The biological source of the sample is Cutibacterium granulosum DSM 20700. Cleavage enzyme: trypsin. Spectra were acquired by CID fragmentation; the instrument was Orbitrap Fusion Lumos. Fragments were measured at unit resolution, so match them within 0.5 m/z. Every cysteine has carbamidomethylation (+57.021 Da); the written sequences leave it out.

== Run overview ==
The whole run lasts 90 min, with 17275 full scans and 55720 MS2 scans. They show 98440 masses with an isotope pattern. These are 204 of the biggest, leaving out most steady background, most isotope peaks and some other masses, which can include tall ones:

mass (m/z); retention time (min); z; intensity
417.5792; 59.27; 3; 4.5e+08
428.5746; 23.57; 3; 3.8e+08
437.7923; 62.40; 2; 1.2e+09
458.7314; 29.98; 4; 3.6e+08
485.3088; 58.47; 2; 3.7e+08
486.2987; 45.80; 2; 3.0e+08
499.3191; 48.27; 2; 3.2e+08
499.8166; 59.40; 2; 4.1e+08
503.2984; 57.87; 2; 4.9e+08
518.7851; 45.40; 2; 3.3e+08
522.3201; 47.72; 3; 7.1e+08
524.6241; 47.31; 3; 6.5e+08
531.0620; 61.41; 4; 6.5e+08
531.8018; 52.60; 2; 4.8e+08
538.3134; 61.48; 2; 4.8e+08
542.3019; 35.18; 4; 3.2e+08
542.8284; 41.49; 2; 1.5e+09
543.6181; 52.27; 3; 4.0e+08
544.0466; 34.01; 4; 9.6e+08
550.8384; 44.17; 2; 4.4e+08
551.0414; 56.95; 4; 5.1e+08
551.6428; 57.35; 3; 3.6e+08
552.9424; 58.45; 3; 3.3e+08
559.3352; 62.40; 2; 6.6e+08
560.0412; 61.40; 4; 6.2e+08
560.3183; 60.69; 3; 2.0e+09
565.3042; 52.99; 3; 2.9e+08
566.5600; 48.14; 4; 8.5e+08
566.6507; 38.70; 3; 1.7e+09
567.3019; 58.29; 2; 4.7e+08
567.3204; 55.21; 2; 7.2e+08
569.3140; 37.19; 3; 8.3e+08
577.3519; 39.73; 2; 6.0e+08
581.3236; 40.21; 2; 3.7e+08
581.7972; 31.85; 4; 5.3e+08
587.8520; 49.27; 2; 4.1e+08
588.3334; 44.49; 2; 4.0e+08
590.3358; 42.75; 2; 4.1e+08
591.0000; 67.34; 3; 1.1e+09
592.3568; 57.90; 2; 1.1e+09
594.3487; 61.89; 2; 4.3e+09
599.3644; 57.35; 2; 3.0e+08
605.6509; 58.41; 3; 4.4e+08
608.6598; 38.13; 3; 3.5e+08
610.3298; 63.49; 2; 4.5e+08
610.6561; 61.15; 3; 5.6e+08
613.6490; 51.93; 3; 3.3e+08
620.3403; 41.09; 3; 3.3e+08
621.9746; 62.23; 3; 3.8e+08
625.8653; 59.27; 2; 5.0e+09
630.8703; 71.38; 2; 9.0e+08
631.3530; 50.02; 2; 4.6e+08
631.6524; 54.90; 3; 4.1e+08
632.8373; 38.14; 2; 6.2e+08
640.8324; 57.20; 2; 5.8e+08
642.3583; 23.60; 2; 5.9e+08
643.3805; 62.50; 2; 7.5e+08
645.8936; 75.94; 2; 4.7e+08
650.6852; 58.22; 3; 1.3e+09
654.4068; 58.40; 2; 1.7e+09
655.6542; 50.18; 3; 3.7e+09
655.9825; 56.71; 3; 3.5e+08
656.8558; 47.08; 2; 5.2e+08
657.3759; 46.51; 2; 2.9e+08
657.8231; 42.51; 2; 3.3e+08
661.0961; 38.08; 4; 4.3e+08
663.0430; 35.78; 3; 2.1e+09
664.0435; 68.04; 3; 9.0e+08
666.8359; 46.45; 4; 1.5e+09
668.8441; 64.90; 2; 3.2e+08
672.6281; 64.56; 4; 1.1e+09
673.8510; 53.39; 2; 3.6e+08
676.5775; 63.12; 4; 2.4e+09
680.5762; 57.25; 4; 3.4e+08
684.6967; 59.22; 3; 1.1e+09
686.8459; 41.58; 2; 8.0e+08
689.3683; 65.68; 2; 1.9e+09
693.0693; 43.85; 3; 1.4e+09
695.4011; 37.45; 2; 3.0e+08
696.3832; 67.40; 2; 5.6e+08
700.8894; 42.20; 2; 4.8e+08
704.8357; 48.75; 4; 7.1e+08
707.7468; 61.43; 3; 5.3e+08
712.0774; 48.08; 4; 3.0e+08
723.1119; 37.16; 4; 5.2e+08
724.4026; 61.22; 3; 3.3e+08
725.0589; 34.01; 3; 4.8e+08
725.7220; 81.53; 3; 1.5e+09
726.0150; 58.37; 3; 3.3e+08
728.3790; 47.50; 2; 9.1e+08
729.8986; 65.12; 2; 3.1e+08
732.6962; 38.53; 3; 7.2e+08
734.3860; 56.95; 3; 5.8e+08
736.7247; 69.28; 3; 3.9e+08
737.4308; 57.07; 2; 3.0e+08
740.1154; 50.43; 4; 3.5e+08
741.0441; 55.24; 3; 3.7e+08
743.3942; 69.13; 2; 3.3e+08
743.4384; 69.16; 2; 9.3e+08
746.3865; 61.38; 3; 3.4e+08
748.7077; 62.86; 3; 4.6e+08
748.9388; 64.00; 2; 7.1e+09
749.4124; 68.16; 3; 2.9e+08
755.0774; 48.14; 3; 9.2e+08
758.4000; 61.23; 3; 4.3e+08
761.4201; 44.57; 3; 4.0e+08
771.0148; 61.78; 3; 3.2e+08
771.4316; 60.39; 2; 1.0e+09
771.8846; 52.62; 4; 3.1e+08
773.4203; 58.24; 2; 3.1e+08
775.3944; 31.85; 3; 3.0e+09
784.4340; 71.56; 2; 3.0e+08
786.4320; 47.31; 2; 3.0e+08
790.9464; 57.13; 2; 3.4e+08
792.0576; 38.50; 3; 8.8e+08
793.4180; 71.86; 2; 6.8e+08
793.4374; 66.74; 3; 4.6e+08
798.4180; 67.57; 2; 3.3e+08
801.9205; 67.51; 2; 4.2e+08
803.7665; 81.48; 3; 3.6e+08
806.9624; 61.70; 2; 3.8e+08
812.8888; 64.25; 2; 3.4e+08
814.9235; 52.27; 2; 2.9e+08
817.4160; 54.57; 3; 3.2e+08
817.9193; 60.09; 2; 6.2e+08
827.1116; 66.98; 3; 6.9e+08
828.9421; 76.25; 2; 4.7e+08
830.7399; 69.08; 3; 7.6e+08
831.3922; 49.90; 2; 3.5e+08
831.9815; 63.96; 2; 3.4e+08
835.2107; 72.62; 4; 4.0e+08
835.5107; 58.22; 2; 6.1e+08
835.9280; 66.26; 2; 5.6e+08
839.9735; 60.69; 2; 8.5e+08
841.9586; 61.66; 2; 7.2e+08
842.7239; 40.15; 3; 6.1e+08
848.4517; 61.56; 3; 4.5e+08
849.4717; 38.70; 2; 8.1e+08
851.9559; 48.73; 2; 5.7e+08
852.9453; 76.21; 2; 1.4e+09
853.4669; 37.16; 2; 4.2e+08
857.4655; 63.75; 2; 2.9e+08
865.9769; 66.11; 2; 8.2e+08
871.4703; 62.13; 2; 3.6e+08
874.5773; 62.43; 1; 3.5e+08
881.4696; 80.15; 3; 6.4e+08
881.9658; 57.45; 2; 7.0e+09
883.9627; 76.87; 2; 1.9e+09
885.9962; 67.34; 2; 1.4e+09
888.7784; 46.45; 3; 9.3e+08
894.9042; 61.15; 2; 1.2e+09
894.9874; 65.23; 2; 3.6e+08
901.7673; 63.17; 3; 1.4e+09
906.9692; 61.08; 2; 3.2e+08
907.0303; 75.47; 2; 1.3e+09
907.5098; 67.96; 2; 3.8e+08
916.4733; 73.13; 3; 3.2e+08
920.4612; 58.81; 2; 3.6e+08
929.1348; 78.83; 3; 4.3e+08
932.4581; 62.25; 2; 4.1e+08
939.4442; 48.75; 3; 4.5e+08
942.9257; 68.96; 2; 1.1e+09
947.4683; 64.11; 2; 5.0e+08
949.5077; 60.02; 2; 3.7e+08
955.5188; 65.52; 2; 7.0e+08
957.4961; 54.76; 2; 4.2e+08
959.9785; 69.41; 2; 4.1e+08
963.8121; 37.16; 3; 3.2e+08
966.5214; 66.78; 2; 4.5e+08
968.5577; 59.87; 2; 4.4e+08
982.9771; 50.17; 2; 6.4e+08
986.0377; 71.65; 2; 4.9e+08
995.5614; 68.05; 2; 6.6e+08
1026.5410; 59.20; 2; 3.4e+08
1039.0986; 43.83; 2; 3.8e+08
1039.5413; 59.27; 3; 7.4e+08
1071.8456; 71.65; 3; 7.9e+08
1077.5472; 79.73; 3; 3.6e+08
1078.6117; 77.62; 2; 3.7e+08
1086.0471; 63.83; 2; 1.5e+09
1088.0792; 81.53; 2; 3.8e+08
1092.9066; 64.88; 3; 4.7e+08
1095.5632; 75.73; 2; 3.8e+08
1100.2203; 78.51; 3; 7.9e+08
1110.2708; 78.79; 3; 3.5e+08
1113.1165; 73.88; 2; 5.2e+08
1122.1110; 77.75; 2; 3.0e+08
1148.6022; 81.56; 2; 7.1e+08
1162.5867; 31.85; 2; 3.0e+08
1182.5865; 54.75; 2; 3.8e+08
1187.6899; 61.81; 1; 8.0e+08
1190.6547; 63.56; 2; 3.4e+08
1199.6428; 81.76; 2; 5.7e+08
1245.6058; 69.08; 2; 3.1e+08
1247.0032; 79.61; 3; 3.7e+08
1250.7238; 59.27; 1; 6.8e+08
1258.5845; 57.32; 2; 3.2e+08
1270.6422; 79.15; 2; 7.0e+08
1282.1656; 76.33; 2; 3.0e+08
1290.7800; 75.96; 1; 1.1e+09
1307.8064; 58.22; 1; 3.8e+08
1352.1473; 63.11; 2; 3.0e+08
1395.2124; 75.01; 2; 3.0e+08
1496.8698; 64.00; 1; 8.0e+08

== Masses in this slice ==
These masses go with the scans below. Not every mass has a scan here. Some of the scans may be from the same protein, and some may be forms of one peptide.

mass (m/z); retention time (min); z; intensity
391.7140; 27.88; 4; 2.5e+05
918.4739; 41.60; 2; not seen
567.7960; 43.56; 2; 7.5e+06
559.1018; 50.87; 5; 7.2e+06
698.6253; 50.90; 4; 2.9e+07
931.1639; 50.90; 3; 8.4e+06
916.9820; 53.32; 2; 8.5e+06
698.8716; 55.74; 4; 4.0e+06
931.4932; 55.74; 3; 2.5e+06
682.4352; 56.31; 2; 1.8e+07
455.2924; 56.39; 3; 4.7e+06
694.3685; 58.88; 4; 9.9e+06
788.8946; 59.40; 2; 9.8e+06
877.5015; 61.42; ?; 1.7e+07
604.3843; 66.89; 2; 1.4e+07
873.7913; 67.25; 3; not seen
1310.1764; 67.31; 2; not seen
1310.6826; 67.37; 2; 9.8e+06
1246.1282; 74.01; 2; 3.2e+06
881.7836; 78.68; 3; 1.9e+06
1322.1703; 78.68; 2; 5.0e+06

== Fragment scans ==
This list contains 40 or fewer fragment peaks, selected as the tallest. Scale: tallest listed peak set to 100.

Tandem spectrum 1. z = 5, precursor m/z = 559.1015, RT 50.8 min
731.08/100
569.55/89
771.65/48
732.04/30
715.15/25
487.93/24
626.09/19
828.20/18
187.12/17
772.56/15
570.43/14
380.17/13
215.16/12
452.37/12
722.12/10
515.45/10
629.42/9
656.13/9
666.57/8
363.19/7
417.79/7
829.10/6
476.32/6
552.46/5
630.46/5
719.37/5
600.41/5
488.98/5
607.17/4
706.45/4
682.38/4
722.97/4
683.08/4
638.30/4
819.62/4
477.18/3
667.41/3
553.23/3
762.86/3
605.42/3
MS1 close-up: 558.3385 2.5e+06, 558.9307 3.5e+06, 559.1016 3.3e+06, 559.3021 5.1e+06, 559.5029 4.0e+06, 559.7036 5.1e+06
Peaks accounted for:
452.37 → y7++
487.93 → y8++ +A
569.55 → y9++ +Y
626.09 → y10++ +L
682.38 → y11++ +L
715.15 → b15++
771.65 → b16++ +L
828.20 → b17++ +L
215.16 → a3
Shortlist: {"GNALVHVSGHAAQGELLYAYNVVRPR": "90%"}

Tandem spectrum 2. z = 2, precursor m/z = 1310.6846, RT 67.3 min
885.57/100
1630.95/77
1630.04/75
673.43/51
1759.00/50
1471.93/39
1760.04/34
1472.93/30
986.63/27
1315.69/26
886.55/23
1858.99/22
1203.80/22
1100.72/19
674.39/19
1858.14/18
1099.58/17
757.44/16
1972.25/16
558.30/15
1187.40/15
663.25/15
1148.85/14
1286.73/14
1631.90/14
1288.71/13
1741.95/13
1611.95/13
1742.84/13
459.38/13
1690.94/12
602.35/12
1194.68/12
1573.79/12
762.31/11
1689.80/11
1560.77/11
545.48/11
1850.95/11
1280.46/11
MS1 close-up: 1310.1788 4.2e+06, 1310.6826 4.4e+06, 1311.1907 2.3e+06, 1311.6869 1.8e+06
Peaks accounted for:
602.35 → y5
673.43 → y6 +A
885.57 → y8 +PD
986.63 → y9 +T
1099.58 → y10 +L
1315.69 → y12 +SE
1471.93 → y14 +GV
1630.04 → y16 +GT
1759.00 → y17 +E
1858.14 → y18 +V
762.31 → b7
1148.85 → b11
1611.95 → y16-H2O
1741.95 → y17-NH3
1286.73 → b13-H2O
674.39 → y6 13C
886.55 → y8 13C
1472.93 → y14 13C
1630.95 → y16 13C
1742.84 → y17-NH3 13C
1760.04 → y17 13C
1858.99 → y18 13C
Shortlist: {"VDASYILVEGTGVSELTPDALADRK isolated at M+1": "90%"}

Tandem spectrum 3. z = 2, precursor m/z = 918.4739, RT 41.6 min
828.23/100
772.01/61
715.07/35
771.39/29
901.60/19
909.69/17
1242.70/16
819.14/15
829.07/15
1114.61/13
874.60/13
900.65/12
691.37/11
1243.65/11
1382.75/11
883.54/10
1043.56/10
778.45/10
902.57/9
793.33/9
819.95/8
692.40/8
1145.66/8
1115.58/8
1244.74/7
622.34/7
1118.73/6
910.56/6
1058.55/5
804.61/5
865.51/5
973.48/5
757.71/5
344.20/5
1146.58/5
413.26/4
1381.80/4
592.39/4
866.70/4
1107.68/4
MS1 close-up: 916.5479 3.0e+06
Against scan 1, this peptide measures about 955.54 Da lighter. The peaks in common include scan 1's b15++, b16++ and b17++.
Peaks accounted for:
793.33 → y7
1058.55 → y10 +GHA
1145.66 → y11 +S
1381.80 → y13 +HV
592.39 → b6
691.37 → b7 +V
778.45 → b8 +S
1043.56 → b11 +GHA
1114.61 → b12 +A
1242.70 → b13 +Q
715.07 → b15++ +GE
771.39 → b16++ +L
828.23 → b17++ +L
819.14 → b17-H2O++
909.69 → precursor-H2O++
1115.58 → b12 13C
1146.58 → y11 13C
1243.65 → b13 13C
Shortlist: {"GNALVHVSGHAAQGELLY": "99%"}

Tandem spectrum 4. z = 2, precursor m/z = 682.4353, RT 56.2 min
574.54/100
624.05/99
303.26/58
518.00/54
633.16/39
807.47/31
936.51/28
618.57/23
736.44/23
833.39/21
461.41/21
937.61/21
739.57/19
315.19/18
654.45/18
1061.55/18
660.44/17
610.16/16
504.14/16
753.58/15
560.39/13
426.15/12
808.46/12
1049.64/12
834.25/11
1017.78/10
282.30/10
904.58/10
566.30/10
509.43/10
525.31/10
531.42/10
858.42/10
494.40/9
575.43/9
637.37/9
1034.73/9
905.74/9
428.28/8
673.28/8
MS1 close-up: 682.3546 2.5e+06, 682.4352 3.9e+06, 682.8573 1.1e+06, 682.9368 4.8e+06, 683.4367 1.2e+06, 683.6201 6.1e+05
Peaks accounted for:
654.45 → b5
753.58 → b6 +V
461.41 → b8++ +PA
1034.73 → b9 +I
518.00 → b9++
574.54 → b10++ +I
624.05 → b11++ +V
637.37 → b5-NH3
736.44 → b6-NH3
833.39 → b7-NH3
904.58 → b8-NH3
673.28 → precursor-H2O++
834.25 → b7-NH3 13C
Shortlist: {"RRPMIVPAIIVV": "99%"}

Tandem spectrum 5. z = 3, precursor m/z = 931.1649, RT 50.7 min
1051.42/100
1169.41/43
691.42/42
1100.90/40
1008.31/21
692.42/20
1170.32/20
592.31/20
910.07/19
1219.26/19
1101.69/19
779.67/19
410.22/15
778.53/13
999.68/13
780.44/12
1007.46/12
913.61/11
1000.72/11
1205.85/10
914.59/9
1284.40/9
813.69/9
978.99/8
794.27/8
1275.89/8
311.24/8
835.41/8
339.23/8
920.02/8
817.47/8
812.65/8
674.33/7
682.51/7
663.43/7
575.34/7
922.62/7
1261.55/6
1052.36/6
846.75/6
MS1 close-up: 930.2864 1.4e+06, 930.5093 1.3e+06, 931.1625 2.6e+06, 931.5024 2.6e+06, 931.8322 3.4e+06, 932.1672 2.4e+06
Against scan 3, the neutral mass is about 955.54 Da heavier. Shared peaks include scan 3's b6, b7 and b8.
Peaks accounted for:
682.51 → y11++
978.99 → y17++
1007.46 → y18++ +G
1051.42 → y19++ +S
1100.90 → y20++ +V
1169.41 → y21++ +H
592.31 → b6
691.42 → b7 +V
778.53 → b8 +S
835.41 → b9 +G
410.22 → y3-H2O
339.23 → b4-NH3
575.34 → b6-NH3
674.33 → b7-NH3
817.47 → b9-H2O
663.43 → a7
692.42 → b7 13C
Shortlist: {"GNALVHVSGHAAQGELLYAYNVVRPR": "90%"}

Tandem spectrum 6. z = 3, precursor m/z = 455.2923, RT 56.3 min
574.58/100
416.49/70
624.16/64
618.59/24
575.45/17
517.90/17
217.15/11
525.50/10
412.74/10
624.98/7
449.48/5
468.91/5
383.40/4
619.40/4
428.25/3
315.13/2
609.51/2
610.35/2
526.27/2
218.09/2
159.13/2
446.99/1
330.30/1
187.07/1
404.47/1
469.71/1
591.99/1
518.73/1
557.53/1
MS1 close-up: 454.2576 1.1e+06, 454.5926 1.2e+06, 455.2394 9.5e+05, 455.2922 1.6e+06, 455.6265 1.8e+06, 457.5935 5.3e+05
Same neutral mass as scan 4, at another charge and at about the same time. Recurring here: that scan's b9++, b10++ and b11++.
Peaks accounted for:
217.15 → y2 +VV
517.90 → b9++
574.58 → b10++ +I
383.40 → b10+++
624.16 → b11++ +V
416.49 → b11+++
468.91 → y9-H2O++
449.48 → precursor-H2O+++
Shortlist: {"RRPMIVPAIIVV": "90%"}

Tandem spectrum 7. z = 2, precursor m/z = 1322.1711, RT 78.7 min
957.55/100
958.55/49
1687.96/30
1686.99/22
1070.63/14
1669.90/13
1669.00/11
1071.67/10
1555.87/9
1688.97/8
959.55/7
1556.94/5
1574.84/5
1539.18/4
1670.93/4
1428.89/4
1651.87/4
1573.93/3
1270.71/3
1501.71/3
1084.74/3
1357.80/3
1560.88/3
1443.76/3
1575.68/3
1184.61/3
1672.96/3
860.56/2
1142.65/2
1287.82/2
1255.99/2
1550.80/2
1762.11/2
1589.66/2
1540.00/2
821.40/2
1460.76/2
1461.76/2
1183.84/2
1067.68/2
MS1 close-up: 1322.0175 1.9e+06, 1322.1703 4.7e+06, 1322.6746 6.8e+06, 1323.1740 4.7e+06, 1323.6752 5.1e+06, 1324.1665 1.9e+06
Peaks accounted for:
860.56 → y8
957.55 → y9 +P
1070.63 → y10 +I
1183.84 → y11 +L
1270.71 → y12 +S
1357.80 → y13 +S
1428.89 → y14 +A
1672.96 → y16 +LM
1084.74 → b11
1460.76 → b15
1573.93 → b16 +L
1686.99 → b17 +I
1443.76 → b15-NH3
1555.87 → b16-H2O
1669.00 → b17-H2O
1669.90 → b17-NH3
958.55 → y9 13C
1071.67 → y10 13C
1461.76 → b15 13C
1556.94 → b16-H2O 13C
1670.93 → b17-NH3 13C
Shortlist: {"DISVGEGDVVLMASSLIPGNENAVTR": "90%"}

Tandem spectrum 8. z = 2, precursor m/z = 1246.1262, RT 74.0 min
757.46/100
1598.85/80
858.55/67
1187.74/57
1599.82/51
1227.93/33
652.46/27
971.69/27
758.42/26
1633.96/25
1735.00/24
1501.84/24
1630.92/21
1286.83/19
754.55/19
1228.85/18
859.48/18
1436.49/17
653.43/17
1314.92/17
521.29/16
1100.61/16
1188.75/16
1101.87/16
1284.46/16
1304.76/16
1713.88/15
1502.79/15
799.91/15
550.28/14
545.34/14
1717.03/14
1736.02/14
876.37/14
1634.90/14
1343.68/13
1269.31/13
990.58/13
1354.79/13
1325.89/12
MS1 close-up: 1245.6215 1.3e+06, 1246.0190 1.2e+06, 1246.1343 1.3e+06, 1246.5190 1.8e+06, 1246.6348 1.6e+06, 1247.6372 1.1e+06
Peaks accounted for:
545.34 → y5
757.46 → y7 +PD
858.55 → y8 +T
971.69 → y9 +L
1100.61 → y10 +E
1187.74 → y11 +S
1286.83 → y12 +V
1343.68 → y13 +G
1501.84 → y15 +GT
1630.92 → y16 +E
990.58 → b9
1304.76 → b13
1633.96 → b16 +SEL
1735.00 → b17 +T
1717.03 → b17-H2O
758.42 → y7 13C
859.48 → y8 13C
1188.75 → y11 13C
1502.79 → y15 13C
1634.90 → b16 13C
1736.02 → b17 13C
Shortlist: {"VDASYILVEGTGVSELTPDALADR": "90%"}

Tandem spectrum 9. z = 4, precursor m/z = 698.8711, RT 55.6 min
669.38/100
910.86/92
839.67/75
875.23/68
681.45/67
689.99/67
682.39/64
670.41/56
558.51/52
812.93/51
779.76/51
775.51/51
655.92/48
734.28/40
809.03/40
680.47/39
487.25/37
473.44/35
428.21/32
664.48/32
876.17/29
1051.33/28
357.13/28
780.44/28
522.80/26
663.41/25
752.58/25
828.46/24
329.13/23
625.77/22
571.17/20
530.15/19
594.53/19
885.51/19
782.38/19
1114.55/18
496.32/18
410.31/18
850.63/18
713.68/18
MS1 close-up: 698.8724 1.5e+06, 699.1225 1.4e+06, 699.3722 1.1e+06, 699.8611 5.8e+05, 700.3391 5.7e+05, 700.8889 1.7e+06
Peaks accounted for:
428.21 → y3 +RPR
625.77 → y10++
775.51 → y13++ +GEL
839.67 → y14++ +Q
875.23 → y15++ +A
910.86 → y16++ +A
1051.33 → y19++ +SGH
734.28 → y20+++ +V
779.76 → y21+++ +H
812.93 → y22+++ +V
850.63 → y23+++ +L
357.13 → b4
487.25 → b10++
522.80 → b11++ +A
558.51 → b12++ +A
828.46 → b17++
410.31 → y3-H2O
885.51 → y7-H2O
329.13 → a4
Shortlist: {"GN(deam)ALVHVSGHAAQGELLYAYNVVRPR": "85%", "anything else": "15%"}

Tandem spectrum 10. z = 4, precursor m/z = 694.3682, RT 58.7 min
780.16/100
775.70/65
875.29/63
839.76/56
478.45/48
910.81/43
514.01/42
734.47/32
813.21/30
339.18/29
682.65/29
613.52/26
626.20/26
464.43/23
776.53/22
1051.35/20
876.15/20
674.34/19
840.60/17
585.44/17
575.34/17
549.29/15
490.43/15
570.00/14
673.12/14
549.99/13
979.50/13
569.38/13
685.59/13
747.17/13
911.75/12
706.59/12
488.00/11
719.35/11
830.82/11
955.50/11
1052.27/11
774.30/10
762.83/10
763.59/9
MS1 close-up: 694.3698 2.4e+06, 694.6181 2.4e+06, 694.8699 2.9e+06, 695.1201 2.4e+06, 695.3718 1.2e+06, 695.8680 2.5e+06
Compared with scan 1, the neutral mass is about 17.03 Da lighter. Recurring here: scan 1's y8++, y9++ and y11++. Shifted by that mass, divided by the ion's charge: scan 1's b15++ to 706.59, b16++ to 762.83.
Peaks accounted for:
488.00 → y8++
569.38 → y9++ +Y
682.65 → y11++ +LL
747.17 → y12++ +E
775.70 → y13++ +G
839.76 → y14++ +Q
875.29 → y15++ +A
910.81 → y16++ +A
979.50 → y17++ +H
1051.35 → y19++ +SG
734.47 → y20+++ +V
780.16 → y21+++ +H
813.21 → y22+++ +V
339.18 → b4
575.34 → b6 +VH
674.34 → b7 +V
955.50 → b10 +SGH
478.45 → b10++
514.01 → b11++ +A
549.29 → b12++ +A
613.52 → b13++ +Q
706.59 → b15++ +GE
762.83 → b16++ +L
626.20 → y5 or y10++
Shortlist: {"GN(-nh3)ALVHVSGHAAQGELLYAYNVVRPR": "70%", "anything else": "30%"}

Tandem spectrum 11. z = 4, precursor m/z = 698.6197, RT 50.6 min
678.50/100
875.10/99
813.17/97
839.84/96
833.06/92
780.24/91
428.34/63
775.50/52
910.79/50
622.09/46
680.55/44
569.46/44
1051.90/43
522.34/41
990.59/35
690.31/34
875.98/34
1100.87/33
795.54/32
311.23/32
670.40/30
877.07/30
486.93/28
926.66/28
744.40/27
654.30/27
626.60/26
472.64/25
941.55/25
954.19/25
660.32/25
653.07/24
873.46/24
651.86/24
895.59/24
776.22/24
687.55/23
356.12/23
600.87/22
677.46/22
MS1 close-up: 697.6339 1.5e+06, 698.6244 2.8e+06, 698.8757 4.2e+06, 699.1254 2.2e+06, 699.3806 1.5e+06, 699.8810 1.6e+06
Relative to scan 9, this peptide measures about 1.01 Da lighter. Shared peaks include scan 9's b10++, b11++, y3, y13++, y14++, y15++, y16++ and y22+++.
Peaks accounted for:
428.34 → y3 +RPR
626.60 → y5 +VV
569.46 → y9++
775.50 → y13++
839.84 → y14++ +Q
875.10 → y15++ +A
910.79 → y16++ +A
653.07 → y17+++ +H
1100.87 → y20++ +VSG
813.17 → y22+++ +VH
356.12 → b4
486.93 → b10++
522.34 → b11++ +A
622.09 → b13++ +AQ
873.46 → b25+++
Shortlist: {"GNALVHVSGHAAQGELLYAYNVVRPR": "90%"}

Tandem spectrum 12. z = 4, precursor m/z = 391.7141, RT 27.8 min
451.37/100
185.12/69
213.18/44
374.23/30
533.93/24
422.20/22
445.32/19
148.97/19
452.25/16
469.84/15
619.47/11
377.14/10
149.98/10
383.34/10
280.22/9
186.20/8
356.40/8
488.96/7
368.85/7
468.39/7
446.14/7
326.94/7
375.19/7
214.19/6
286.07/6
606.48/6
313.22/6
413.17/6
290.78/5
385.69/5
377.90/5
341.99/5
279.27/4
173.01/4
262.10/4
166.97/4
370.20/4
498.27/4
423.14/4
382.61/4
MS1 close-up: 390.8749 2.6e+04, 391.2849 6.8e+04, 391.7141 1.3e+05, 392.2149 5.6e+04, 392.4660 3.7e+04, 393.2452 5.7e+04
Peaks accounted for:
383.34 → y3 +VHK
468.39 → y9++
533.93 → y10++ +M
451.37 → y13+++ +N(deam)GL
213.18 → b2 +VI
498.27 → b5 +N(deam)GL
185.12 → a2
Shortlist: {"VIN(deam)GLMSHGATVVHK": "80%", "anything else": "20%"}

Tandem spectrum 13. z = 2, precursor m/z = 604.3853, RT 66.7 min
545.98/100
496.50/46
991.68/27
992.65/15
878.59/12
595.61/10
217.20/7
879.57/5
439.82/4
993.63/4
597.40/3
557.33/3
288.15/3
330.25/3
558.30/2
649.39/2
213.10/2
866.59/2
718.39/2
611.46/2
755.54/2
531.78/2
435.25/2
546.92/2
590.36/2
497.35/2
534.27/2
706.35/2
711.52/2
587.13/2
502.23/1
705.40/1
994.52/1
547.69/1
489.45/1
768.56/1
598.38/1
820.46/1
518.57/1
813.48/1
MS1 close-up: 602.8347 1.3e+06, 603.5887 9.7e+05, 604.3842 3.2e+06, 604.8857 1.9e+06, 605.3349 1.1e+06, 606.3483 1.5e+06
Relative to scan 6, the neutral mass is about 156.10 Da lighter. Shared peaks include scan 6's y2. Moved by the same mass, divided by the ion's charge: that scan's b9++ to 439.82 (b8++ here), b10++ to 496.50 (b9++ here), b11++ to 545.98 (b10++ here).
Peaks accounted for:
217.20 → y2 +VV
330.25 → y3 +I
597.40 → b5
878.59 → b8 +PAI
439.82 → b8++
991.68 → b9 +I
496.50 → b9++
545.98 → b10++ +V
595.61 → precursor-H2O++
598.38 → b5 13C
879.57 → b8 13C
992.65 → b9 13C
Shortlist: {"RPMIVPAIIVV": "65%", "anything else": "35%"}

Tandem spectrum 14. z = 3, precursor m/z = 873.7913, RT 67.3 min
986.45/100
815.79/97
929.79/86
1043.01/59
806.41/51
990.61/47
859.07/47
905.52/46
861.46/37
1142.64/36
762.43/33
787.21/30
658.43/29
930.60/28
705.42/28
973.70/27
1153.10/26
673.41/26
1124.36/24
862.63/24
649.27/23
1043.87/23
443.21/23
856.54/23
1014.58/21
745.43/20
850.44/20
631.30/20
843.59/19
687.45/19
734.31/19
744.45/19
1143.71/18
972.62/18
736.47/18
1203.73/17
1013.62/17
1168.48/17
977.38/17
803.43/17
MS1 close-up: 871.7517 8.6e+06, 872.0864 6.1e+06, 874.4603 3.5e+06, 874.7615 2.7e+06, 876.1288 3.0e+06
Relative to scan 8, this peptide measures about 128.11 Da heavier. Recurring here: scan 8's b9. Moved by the same mass: that scan's y5 to 673.41 (y6 here), y8 to 986.45 (y9 here).
Peaks accounted for:
673.41 → y6
443.21 → y8++ +PD
986.45 → y9 +T
658.43 → y12++ +SEL
736.47 → y14++ +GV
787.21 → y15++ +T
815.79 → y16++ +G
929.79 → y18++ +VE
1043.01 → y20++ +IL
1124.36 → y21++ +Y
649.27 → b6
762.43 → b7 +L
861.46 → b8 +V
990.61 → b9 +E
631.30 → b6-H2O
687.45 → b14-H2O++
859.07 → b17-H2O++
862.63 → b8 13C
Shortlist: {"VDASYILVEGTGVSELTPDALADRK": "99%"}

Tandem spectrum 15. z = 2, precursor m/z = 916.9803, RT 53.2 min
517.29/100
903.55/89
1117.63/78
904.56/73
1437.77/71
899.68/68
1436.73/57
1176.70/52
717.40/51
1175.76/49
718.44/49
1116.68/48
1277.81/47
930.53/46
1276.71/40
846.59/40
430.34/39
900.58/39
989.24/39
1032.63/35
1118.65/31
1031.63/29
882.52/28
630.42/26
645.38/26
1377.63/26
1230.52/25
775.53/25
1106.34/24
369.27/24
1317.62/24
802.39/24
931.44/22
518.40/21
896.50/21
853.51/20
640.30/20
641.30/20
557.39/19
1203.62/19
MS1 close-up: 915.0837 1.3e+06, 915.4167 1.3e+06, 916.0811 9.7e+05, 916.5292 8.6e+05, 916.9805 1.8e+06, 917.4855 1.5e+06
Peaks accounted for:
430.34 → y4
517.29 → y5 +S
630.42 → y6 +L
717.40 → y7 +S
846.59 → y8 +E
903.55 → y9 +G
1031.63 → y10 +Q
1118.65 → y11 +S
1175.76 → y12 +G
1276.71 → y13 +T
1436.73 → y14 +C
775.53 → y15++ +I
557.39 → b5
802.39 → b8 +TGS
930.53 → b9 +Q
1116.68 → b11 +GE
1203.62 → b12 +S
640.30 → b6-H2O
369.27 → a4
518.40 → y5 13C
931.44 → b9 13C
Shortlist: {"VAIICTGSQGESLSALAR": "99%"}

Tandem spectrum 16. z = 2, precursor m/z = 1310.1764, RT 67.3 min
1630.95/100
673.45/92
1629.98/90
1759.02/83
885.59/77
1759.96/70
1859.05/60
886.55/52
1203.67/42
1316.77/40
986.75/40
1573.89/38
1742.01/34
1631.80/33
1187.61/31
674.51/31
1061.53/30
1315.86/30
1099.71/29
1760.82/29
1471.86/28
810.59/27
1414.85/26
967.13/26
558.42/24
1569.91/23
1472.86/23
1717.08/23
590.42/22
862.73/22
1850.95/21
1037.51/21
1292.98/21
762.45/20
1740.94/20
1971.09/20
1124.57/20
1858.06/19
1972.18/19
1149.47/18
The same neutral mass as scan 14, in a different charge state and at about the same time. Shared peaks include scan 14's b7, y6, y9 and y21++.
Peaks accounted for:
673.45 → y6
885.59 → y8 +PD
986.75 → y9 +T
1099.71 → y10 +L
1315.86 → y12 +SE
1414.85 → y13 +V
1471.86 → y14 +G
1629.98 → y16 +GT
1759.02 → y17 +E
1858.06 → y18 +V
1971.09 → y19 +L
1124.57 → y21++ +YI
762.45 → b7
1740.94 → y17-H2O
1187.61 → b12-H2O
1717.08 → b17-H2O
674.51 → y6 13C
886.55 → y8 13C
1472.86 → y14 13C
1630.95 → y16 13C
1759.96 → y17 13C
1972.18 → y19 13C
Shortlist: {"VDASYILVEGTGVSELTPDALADRK": "99%"}

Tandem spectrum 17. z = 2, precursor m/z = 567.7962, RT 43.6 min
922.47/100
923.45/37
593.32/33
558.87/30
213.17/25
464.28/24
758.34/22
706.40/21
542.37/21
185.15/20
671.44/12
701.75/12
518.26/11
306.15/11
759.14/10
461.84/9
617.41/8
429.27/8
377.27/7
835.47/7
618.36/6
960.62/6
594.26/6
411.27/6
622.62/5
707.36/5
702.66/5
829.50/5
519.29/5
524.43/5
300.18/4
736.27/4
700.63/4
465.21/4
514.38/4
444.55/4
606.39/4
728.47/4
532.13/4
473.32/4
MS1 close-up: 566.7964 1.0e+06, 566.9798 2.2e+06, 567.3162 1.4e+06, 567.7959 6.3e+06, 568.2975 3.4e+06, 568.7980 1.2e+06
Peaks accounted for:
306.15 → y2 +MR
377.27 → y3 +A
464.28 → y4 +S
593.32 → y5 +E
706.40 → y6 +L
835.47 → y7 +E
922.47 → y8 +S
461.84 → y8++
213.17 → b2 +LV
300.18 → b3 +S
429.27 → b4 +E
542.37 → b5 +L
671.44 → b6 +E
758.34 → b7 +S
829.50 → b8 +A
960.62 → b9 +M
411.27 → b4-H2O
524.43 → b5-H2O
185.15 → a2
514.38 → a5
558.87 → precursor-H2O++
465.21 → y4 13C
594.26 → y5 13C
707.36 → y6 13C
759.14 → b7 13C
923.45 → y8 13C
Shortlist: {"LVSELESAMR": "99%"}

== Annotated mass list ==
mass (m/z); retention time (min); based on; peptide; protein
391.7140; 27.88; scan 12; VIN(deam)GLMSHGATVVHK (uncertain); rnj, if the peptide is right
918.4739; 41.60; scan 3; GNALVHVSGHAAQGELLY; rnj
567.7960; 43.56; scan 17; LVSELESAMR; rnj
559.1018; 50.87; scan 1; GNALVHVSGHAAQGELLYAYNVVRPR; rnj
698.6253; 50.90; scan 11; GNALVHVSGHAAQGELLYAYNVVRPR; rnj
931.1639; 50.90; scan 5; GNALVHVSGHAAQGELLYAYNVVRPR; rnj
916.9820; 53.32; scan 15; VAIICTGSQGESLSALAR; rnj
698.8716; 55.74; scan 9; GN(deam)ALVHVSGHAAQGELLYAYNVVRPR; rnj
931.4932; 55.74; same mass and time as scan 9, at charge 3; GN(deam)ALVHVSGHAAQGELLYAYNVVRPR; rnj
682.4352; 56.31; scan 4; RRPMIVPAIIVV; rnj
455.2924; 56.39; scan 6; RRPMIVPAIIVV; rnj
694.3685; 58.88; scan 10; GN(-nh3)ALVHVSGHAAQGELLYAYNVVRPR (uncertain); rnj, if the peptide is right
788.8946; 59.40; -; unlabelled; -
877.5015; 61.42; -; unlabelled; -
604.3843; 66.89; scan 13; RPMIVPAIIVV (uncertain); rnj, if the peptide is right
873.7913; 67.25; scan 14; VDASYILVEGTGVSELTPDALADRK; rnj
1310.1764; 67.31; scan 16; VDASYILVEGTGVSELTPDALADRK; rnj
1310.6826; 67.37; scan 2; VDASYILVEGTGVSELTPDALADRK isolated at M+1; rnj
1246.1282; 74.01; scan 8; VDASYILVEGTGVSELTPDALADR; rnj
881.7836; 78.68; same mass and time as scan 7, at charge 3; DISVGEGDVVLMASSLIPGNENAVTR; rnj
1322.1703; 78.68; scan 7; DISVGEGDVVLMASSLIPGNENAVTR; rnj

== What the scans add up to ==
- Scans 1, 2, 3, 4, 5, 6, 7, 8, 9, 11, 14, 15, 16 and 17: 8 peptides of Ribonuclease J (rnj, U1EUU8). These scans cover residues 321-338, 346-371, 387-412, 463-487, 533-542 and 569-580 of its 580 residues. Scans 10, 12 and 13 may belong here too.